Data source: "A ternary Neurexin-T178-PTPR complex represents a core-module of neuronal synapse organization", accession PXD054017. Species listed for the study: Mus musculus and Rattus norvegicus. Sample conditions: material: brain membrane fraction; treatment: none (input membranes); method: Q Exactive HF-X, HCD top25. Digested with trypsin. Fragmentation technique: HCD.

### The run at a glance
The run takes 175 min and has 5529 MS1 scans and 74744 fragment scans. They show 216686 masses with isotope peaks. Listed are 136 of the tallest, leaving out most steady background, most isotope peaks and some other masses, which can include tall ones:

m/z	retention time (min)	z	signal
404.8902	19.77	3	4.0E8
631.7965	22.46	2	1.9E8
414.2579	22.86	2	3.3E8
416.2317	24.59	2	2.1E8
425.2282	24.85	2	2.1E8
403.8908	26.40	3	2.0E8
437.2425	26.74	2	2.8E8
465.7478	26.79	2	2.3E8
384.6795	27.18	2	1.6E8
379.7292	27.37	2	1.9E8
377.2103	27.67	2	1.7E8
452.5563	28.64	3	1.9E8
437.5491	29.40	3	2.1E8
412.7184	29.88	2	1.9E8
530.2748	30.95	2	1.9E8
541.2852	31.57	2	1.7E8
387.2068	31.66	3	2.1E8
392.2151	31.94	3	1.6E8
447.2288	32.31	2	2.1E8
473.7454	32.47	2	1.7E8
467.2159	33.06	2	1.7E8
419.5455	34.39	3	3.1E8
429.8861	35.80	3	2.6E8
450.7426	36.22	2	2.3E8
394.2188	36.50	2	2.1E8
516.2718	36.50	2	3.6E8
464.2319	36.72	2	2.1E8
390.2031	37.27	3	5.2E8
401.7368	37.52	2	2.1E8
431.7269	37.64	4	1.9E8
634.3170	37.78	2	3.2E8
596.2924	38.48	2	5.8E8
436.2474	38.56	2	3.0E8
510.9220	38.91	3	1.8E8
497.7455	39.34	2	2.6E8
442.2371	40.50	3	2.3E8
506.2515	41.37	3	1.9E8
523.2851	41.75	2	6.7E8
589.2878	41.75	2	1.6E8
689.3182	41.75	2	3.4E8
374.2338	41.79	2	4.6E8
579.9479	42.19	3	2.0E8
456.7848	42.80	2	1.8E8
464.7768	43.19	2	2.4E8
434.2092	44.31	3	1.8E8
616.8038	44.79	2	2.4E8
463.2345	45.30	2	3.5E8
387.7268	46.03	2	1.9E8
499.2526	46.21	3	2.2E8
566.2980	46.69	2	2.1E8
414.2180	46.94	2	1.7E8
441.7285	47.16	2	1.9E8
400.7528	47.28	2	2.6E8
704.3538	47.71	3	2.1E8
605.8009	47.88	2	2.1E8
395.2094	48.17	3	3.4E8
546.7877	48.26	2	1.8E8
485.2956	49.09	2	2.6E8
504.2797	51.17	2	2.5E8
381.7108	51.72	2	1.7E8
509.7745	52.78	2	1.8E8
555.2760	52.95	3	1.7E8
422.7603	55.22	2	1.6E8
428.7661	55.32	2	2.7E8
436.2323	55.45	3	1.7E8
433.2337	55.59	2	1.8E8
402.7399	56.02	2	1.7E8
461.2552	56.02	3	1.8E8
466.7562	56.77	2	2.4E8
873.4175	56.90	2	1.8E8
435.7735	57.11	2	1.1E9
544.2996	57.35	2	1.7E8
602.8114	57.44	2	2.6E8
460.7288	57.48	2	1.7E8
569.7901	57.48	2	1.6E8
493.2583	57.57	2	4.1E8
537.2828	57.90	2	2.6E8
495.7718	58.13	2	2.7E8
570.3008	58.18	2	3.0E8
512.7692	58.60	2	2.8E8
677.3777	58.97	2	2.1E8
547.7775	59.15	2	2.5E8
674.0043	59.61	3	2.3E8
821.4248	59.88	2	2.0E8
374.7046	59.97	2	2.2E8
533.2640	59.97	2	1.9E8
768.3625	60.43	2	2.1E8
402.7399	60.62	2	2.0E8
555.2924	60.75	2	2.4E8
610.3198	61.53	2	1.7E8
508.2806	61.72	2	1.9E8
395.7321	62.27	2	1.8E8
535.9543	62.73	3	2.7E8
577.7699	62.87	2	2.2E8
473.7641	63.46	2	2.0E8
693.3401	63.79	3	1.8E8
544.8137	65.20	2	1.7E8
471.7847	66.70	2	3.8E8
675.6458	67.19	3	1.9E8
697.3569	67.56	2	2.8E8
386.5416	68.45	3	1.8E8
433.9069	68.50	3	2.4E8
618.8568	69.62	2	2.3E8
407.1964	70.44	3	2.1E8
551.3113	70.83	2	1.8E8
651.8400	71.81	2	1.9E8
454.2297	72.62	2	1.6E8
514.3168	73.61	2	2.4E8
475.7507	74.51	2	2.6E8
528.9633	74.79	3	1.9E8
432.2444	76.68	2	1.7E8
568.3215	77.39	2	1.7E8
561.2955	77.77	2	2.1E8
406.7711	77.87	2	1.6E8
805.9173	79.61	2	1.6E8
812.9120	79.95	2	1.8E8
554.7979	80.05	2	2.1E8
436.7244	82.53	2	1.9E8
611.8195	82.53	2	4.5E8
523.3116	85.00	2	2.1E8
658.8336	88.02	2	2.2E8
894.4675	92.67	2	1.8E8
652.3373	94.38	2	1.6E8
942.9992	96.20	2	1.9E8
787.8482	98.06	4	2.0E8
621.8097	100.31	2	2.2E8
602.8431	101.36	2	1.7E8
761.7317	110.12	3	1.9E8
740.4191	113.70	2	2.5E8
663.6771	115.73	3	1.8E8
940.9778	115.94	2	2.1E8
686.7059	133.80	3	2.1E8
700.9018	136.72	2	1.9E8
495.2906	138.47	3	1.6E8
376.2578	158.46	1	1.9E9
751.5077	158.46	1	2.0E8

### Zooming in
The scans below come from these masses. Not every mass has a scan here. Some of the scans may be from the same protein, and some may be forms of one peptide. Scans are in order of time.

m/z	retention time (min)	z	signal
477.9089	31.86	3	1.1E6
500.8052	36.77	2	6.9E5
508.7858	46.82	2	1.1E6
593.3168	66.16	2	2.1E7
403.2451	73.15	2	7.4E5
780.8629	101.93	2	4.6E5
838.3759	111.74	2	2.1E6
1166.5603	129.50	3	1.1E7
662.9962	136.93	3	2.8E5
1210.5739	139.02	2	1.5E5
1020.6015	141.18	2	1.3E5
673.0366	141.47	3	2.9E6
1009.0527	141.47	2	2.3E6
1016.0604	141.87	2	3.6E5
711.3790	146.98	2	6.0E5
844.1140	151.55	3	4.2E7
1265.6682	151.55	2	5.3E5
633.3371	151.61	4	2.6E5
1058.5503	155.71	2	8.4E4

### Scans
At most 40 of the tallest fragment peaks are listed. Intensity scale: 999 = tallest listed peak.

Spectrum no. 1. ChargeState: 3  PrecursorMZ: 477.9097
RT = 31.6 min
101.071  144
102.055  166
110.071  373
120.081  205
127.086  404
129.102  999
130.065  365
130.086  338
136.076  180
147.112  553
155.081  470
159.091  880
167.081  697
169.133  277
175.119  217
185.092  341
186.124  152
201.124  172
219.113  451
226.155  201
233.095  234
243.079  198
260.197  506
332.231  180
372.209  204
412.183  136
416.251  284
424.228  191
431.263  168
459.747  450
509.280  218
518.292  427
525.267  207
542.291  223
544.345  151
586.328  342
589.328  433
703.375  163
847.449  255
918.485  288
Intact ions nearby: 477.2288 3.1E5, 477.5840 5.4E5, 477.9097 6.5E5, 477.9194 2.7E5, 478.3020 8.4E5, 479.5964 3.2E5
Peptide matches:
* EMGPVASTDKPTAK: confident
Annotation: y1-H2O = 129.102, y1 = 147.112, y9^2 = 459.747, y1-NH3 = 130.086, y9 = 918.485, y4 = 416.251, y8 = 847.449, a2 = 233.095, y10^2 = 509.280, y11^3 = 372.209, b2-H2O = 243.079, y8^2 = 424.228, y2-NH3 = 201.124, a1 = 102.055, y5 = 544.345

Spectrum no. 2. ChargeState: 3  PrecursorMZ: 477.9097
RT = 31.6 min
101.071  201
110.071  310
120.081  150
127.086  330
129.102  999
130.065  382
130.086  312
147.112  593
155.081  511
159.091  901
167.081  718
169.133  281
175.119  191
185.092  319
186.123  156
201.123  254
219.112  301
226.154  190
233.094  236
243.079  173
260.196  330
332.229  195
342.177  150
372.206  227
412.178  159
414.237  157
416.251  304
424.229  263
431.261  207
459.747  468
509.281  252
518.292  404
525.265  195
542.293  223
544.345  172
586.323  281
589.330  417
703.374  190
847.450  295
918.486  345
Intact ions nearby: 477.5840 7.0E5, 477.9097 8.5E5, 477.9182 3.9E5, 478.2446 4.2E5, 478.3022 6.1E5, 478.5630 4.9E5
The same precursor as scan 1 and at about the same time. Shared peaks include scan 1's y4, y5, y8, y8^2, y9, y9^2, y10^2 and y11^3.
Peptide matches:
* EMGPVASTDKPTAK: confident
Annotation: y1-H2O = 129.102, y1 = 147.112, y9^2 = 459.747, y9 = 918.486, y1-NH3 = 130.086, y4 = 416.251, y8 = 847.450, y12^2 = 586.323, y8^2 = 424.229, y2-NH3 = 201.123, y10^2 = 509.281, a2 = 233.094, y11^3 = 372.206, b2-H2O = 243.079, y5 = 544.345

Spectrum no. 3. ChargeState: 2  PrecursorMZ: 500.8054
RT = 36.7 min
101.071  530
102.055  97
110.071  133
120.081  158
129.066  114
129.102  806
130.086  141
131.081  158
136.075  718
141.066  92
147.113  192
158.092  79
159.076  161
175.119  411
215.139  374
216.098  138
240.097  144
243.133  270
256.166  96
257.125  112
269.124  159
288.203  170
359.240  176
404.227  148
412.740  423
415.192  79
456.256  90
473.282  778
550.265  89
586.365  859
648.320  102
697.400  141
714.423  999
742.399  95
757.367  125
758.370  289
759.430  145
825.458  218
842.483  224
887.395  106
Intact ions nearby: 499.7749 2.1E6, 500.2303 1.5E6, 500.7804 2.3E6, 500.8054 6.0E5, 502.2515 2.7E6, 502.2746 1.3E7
Peptide matches:
* ELKRWLR: likely
Annotation: y1 = 175.119, a2 = 215.139, b2 = 243.133, y2 = 288.203, a1 = 102.055, y1-NH3 = 158.092

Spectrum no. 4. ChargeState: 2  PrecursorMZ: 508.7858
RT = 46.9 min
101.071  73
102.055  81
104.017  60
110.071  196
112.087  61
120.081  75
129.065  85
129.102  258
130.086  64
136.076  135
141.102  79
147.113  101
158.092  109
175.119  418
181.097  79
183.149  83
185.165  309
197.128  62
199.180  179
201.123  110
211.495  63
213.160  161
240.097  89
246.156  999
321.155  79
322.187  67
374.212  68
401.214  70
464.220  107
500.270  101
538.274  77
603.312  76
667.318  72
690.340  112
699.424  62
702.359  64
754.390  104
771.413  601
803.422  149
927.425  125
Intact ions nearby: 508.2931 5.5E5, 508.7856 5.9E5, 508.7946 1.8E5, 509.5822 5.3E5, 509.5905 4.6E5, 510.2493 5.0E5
Peptide matches: none found

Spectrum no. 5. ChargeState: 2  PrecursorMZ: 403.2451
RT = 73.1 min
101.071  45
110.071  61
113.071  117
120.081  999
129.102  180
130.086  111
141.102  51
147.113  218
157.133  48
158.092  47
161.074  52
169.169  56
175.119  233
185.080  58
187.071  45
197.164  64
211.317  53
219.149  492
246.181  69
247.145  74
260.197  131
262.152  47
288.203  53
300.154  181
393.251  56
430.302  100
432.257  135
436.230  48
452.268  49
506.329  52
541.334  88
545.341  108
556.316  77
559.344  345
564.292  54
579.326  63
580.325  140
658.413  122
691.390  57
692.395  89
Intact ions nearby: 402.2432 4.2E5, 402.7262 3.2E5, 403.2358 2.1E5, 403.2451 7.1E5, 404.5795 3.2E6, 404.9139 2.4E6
Peptide matches:
* IADIFVK: probable
Annotation: immonium F = 120.081, y1 = 147.113, b3 = 300.154, y1-H2O = 129.102, y1-NH3 = 130.086, y6 = 692.395, y2 = 246.181, y3 = 393.251, y4 = 506.329, a2 = 157.133

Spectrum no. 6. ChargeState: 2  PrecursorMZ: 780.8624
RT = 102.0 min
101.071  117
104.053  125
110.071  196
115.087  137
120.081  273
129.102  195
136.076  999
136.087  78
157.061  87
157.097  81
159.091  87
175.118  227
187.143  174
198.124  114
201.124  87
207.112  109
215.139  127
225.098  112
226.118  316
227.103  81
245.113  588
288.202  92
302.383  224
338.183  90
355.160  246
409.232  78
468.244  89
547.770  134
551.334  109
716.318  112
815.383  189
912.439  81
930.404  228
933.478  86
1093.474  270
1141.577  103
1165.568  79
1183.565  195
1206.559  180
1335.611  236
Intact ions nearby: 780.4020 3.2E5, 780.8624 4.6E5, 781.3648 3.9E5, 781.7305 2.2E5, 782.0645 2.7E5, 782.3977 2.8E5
Peptide matches:
* PQELYDVYC[+57.0215]FAR: confident
Annotation: immonium Y = 136.076, b2 = 226.118, immonium F = 120.081, y8 = 1093.474, b3 = 355.160, y10 = 1335.611, y7 = 930.404, y1 = 175.118, y6 = 815.383, y9 = 1206.559, immonium Q = 101.071, a2 = 198.124, y5 = 716.318, b4 = 468.244

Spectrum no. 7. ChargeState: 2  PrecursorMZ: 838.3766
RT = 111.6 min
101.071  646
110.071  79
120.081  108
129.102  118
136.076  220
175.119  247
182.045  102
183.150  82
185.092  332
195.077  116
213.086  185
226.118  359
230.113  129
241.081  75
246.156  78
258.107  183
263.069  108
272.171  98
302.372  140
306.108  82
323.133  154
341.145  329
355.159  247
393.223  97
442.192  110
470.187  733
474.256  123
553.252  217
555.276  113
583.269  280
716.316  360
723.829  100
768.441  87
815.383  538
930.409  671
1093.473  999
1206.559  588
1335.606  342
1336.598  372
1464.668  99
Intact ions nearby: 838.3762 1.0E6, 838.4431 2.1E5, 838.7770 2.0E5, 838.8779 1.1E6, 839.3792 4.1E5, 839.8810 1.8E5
Against scan 6, this peptide measures about 115.03 Da heavier. The peaks in common include scan 6's y1, y5, y6, y7, y8, y9 and y10. Shifted by that mass: scan 6's b2 to 341.145 (b3 here), b3 to 470.187 (b4 here), b4 to 583.269 (b5 here).
Peptide matches:
* DPQELYDVYC[+57.0215]FAR: confident
Annotation: y8 = 1093.473, b4 = 470.187, y7 = 930.409, immonium Q = 101.071, y9 = 1206.559, y6 = 815.383, y10+i = 1336.598, y5 = 716.316, int(PQ) = 226.118, y10 = 1335.606, a2 = 185.092, b3 = 341.145, b5 = 583.269, y1 = 175.119, int(PQE) = 355.159, immonium Y = 136.076, y4 = 553.252, b2 = 213.086, int(QE) = 258.107, b3-H2O = 323.133, int(QE-CO) = 230.113, b2-H2O = 195.077, a5 = 555.276, a4 = 442.192, immonium F = 120.081, y3 = 393.223, y2 = 246.156

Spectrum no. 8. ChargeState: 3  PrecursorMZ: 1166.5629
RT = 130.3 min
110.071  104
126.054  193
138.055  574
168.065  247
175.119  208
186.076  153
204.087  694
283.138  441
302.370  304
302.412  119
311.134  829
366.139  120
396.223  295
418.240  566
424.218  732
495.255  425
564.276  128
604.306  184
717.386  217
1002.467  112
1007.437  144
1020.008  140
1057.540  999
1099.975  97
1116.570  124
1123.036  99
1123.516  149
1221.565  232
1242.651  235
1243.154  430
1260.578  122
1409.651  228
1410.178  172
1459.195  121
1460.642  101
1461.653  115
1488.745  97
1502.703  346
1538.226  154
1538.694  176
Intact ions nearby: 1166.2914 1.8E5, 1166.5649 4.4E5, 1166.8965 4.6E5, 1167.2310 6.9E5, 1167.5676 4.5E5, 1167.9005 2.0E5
Peptide matches:
* [-17.0265]-QGAALASVGQLHLAWHEGLDQC[+57.0215]DPGWLADGSVR: probable
Annotation: y10 = 1057.540, b4 = 311.134, b5 = 424.218, y4 = 418.240, a4 = 283.138, b6 = 495.255, a5 = 396.223, y7 = 717.386, y1 = 175.119, y6 = 604.306, b7-H2O = 564.276, b12 = 1116.570, b24-H2O^2 = 1260.578, y13+i = 1461.653, immonium H = 110.071, y13 = 1460.642

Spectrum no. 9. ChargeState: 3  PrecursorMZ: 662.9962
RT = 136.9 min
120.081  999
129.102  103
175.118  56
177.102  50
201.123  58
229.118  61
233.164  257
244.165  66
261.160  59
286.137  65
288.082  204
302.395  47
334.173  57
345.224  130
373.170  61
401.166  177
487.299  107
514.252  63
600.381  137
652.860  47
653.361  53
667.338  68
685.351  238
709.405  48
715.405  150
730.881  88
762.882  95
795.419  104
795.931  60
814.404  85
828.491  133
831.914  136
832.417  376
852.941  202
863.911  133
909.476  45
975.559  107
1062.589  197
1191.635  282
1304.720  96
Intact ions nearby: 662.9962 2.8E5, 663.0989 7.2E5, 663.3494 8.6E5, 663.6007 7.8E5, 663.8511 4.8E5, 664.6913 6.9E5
Peptide matches: none found
Part of the spectrum fits: KTEPATGFIDGDLIESFLDISRPK, charge 4, m/z 663.10; its peaks: y2 = 244.165, y4 = 487.299, y5 = 600.381, b7 = 685.351, y6 = 715.405, y7 = 828.491, b8 = 832.417, y8 = 975.559, y9 = 1062.589, y10 = 1191.635, y11 = 1304.720

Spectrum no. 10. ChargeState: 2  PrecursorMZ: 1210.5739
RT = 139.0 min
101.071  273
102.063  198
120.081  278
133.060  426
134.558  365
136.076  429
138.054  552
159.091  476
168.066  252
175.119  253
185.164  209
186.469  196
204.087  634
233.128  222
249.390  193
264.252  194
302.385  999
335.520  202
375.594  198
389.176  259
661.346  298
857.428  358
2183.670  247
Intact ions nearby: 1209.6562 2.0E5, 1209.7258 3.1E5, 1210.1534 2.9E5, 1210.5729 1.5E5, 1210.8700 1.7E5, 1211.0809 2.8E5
Peptide matches: not identified

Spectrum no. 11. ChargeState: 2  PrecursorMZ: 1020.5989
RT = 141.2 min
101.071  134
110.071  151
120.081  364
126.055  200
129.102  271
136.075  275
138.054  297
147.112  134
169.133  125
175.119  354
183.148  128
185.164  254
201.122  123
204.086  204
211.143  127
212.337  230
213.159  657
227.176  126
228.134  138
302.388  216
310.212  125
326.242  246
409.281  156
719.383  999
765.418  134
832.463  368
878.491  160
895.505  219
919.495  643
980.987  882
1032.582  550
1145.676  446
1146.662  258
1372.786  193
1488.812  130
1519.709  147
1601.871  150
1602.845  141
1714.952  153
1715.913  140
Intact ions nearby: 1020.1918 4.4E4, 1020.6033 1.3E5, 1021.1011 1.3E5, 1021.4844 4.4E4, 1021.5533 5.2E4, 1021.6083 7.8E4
Peptide matches:
* VLILNDNLLLSLPSNVFR: confident
Annotation: y6 = 719.383, b2 = 213.159, y8 = 919.495, y9 = 1032.582, y10 = 1145.676, y7 = 832.463, immonium F = 120.081, y1 = 175.119, y10+i = 1146.662, a2 = 185.164, b3 = 326.242, b8 = 895.505, y12 = 1372.786, b8-NH3 = 878.491, y15 = 1714.952, y14 = 1601.871, int(LN) = 228.134, b7-NH3 = 765.418, int(LP-CO) = 183.148, int(LP) = 211.143, int(LI) = 227.176, int(LS) = 201.122

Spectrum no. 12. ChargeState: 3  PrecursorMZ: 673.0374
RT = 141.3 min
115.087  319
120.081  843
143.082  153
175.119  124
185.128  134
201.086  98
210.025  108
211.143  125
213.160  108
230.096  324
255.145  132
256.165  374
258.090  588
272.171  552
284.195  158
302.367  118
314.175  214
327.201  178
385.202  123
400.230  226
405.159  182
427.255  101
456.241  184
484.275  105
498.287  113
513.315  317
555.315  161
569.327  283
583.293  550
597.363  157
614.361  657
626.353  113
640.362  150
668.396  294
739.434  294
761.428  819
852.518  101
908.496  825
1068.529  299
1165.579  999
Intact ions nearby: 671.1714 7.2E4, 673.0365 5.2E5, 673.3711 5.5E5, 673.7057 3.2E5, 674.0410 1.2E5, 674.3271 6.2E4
Peptide matches:
* AALAELVALPC[+57.0215]FFTLQPR: confident
Annotation: y9 = 1165.579, immonium F = 120.081, y7 = 908.496, y6 = 761.428, y5 = 614.361, int(PC[+57.0215]) = 258.090, y2 = 272.171, y9^2 = 583.293, b3 = 256.165, int(PC[+57.0215]-CO) = 230.096, a2 = 115.087, y4 = 513.315, y8 = 1068.529, b8 = 739.434, b7 = 668.396, b6 = 569.327, y3 = 400.230, int(LAE) = 314.175, b5 = 456.241, int(PC[+57.0215]F) = 405.159, b4 = 327.201, int(LVA) = 284.195, b2 = 143.082, int(AL) = 185.128, y2-NH3 = 255.145, int(LP) = 211.143, y1 = 175.119, int(ALAE) = 385.202, int(LV) = 213.160, b9 = 852.518, int(LAEL) = 427.255, int(AE) = 201.086

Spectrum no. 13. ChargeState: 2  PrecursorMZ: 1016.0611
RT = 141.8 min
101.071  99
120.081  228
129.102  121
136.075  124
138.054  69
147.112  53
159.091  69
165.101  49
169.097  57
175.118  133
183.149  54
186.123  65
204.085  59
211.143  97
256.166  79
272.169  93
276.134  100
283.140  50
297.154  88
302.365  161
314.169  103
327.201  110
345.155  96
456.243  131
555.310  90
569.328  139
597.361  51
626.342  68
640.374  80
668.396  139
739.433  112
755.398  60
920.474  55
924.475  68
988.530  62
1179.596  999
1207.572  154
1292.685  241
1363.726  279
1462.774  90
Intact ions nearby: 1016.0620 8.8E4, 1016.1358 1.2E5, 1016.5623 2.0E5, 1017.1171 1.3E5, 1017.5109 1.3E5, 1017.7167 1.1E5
Compared with scan 12, the neutral mass is about 14.02 Da heavier. Shared peaks include scan 12's b3, b4, b5, b6, b7, b8, y1 and y2. Shifted by that mass: scan 12's y9 to 1179.596.
Peptide matches:
* AALAELVALPC[+71.0371]FFTLQPR: likely
Annotation: y9 = 1179.596, y11 = 1363.726, y10 = 1292.685, immonium F = 120.081, b7 = 668.396, b6 = 569.328, y1 = 175.118, b5 = 456.243, b8 = 739.433, b4 = 327.201, int(LAE) = 314.169, immonium Q = 101.071, int(LP) = 211.143, y2 = 272.169, y12 = 1462.774, b3 = 256.166, int(LP-CO) = 183.149

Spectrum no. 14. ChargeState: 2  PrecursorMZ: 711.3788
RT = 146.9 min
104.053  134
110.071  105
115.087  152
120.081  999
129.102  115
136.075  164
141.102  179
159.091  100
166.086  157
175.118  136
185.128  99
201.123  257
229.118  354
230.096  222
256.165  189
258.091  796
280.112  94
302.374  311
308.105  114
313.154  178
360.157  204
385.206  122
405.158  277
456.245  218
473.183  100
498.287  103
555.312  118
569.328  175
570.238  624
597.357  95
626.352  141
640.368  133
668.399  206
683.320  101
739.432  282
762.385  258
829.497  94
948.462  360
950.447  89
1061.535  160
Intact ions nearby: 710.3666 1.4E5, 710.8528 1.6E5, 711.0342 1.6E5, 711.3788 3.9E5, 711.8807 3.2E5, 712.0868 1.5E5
Against scan 12, this peptide measures about 595.35 Da lighter. The peaks in common include that scan's b3, b5, b6, b7 and b8. Moved by the same mass: scan 12's y6 to 166.086 (y1 here), y7 to 313.154 (y2 here), y8 to 473.183 (y3 here), y9 to 570.238 (y4 here).
Peptide matches:
* AALAELVALPC[+57.0215]FF: confident
Annotation: immonium F = 120.081, y4 = 570.238, b8 = 739.432, int(PC[+57.0215]F) = 405.158, b5 = 456.245, b7 = 668.399, b3 = 256.165, y2 = 313.154, b6 = 569.328, y1 = 166.086, a2 = 115.087, int(ALAE) = 385.206, y5 = 683.320, y3 = 473.183

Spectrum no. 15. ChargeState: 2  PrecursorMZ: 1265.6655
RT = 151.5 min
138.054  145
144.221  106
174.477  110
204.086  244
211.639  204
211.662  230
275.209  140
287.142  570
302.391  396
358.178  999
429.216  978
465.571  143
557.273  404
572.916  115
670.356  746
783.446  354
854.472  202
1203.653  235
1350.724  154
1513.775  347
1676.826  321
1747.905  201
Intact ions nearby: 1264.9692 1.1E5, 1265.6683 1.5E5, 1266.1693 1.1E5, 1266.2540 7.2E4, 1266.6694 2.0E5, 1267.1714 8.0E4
Peptide matches:
* [+42.0106]-MIAAQLLAYYFTELKDDQVKK: confident
Annotation: b3 = 358.178, b4 = 429.216, b6 = 670.356, b2 = 287.142, b5 = 557.273, b7 = 783.446, y12 = 1513.775, y13 = 1676.826, y10 = 1203.653, b8 = 854.472, y14 = 1747.905, y11 = 1350.724, y2 = 275.209

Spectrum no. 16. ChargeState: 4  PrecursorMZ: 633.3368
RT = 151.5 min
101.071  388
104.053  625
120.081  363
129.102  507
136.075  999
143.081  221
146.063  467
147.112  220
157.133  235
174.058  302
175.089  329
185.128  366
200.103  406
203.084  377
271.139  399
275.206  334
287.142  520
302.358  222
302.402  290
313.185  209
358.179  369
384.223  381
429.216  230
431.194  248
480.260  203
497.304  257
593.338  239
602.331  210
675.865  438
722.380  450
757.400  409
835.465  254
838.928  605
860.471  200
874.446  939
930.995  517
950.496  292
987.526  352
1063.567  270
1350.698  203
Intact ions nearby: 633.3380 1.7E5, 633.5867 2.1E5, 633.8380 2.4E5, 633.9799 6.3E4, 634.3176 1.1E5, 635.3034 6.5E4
Same neutral mass as scan 15, at another charge and at about the same time. The peaks in common include scan 15's b2, b3, b4 and y2.
Peptide matches:
* [+42.0106]-MIAAQLLAYYFTELKDDQVKK: confident
Annotation: immonium Y = 136.075, y14^2 = 874.446, immonium M = 104.053, y13^2 = 838.928, b2 = 287.142, y15^2 = 930.995, y1-H2O = 129.102, a1 = 146.063, y11^2 = 675.865, y12^2 = 757.400, int(AQ) = 200.103, int(AAQ) = 271.139, immonium Q = 101.071, int(IAAQ) = 384.223, b3 = 358.179, int(IA) = 185.128, immonium F = 120.081, y16^2 = 987.526, y2 = 275.206, b1 = 174.058, int(IA-CO) = 157.133, b4 = 429.216, int(AA) = 143.081, y1 = 147.112, y10^2 = 602.331, int(AQL) = 313.185

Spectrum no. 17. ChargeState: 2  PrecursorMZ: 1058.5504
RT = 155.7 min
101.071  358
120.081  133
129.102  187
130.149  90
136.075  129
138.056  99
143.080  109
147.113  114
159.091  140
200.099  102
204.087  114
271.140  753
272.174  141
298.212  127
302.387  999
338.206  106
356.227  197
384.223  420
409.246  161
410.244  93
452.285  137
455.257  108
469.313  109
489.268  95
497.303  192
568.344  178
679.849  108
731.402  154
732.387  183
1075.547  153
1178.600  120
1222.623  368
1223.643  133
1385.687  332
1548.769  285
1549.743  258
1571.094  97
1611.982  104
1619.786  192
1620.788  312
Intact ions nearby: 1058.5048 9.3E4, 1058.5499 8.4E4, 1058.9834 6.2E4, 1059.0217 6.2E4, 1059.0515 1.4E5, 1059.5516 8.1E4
Peptide matches:
* AAQLLAYYFTELKDDQVK: confident
Annotation: b3 = 271.140, b4 = 384.223, y10 = 1222.623, immonium Q = 101.071, y11 = 1385.687, y13+i = 1620.788, y12 = 1548.769, y3-H2O = 356.227, y13 = 1619.786, b5 = 497.303, y1-H2O = 129.102, y6 = 732.387, b6 = 568.344, b7 = 731.402, y9 = 1075.547, immonium F = 120.081, y10+i = 1223.643, immonium Y = 136.075, int(LLA) = 298.212, y1 = 147.113, a5 = 469.313, b2 = 143.080, int(AQ) = 200.099, y4 = 489.268

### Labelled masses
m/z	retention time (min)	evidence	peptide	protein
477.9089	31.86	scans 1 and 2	EMGPVASTDKPTAK	Ptprt
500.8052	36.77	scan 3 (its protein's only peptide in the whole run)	ELKRWLR (uncertain)	Akap6, if the peptide is right (rests on one peptide)
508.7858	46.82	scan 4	no label	-
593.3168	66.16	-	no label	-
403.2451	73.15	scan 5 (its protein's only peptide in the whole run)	IADIFVK	Fgd6 (rests on one peptide)
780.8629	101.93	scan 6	PQELYDVYC[+57.0215]FAR	Ncan
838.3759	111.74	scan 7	DPQELYDVYC[+57.0215]FAR	Ncan
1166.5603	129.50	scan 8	[-17.0265]-QGAALASVGQLHLAWHEGLDQC[+57.0215]DPGWLADGSVR	Ncan
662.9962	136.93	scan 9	no label	-
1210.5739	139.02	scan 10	no label	-
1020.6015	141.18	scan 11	VLILNDNLLLSLPSNVFR	Slitrk2
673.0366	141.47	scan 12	AALAELVALPC[+57.0215]FFTLQPR	Ncan
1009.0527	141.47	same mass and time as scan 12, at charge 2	AALAELVALPC[+57.0215]FFTLQPR	Ncan
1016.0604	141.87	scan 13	AALAELVALPC[+71.0371]FFTLQPR (uncertain)	Ncan, if the peptide is right
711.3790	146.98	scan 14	AALAELVALPC[+57.0215]FF	Ncan
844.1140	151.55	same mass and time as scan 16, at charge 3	[+42.0106]-MIAAQLLAYYFTELKDDQVKK	Hk1 (or a close relative)
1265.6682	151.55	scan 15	[+42.0106]-MIAAQLLAYYFTELKDDQVKK	Hk1 (or a close relative)
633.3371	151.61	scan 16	[+42.0106]-MIAAQLLAYYFTELKDDQVKK	Hk1 (or a close relative)
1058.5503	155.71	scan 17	AAQLLAYYFTELKDDQVK	Hk1 (or a close relative)

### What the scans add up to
- Scans 6, 7, 8, 12 and 14: 5 peptides of Neurocan core protein (Ncan, P55066). These scans cover residues 48-65, 243-255 and 282-314 of its 1268 residues. Scan 13 may belong here too.
- Scans 15, 16 and 17: 2 peptides of Isoform HK1 of Hexokinase-1 (Hk1, P17710-3). These scans cover residues 1-21 of its 918 residues. Each could also come from a close relative.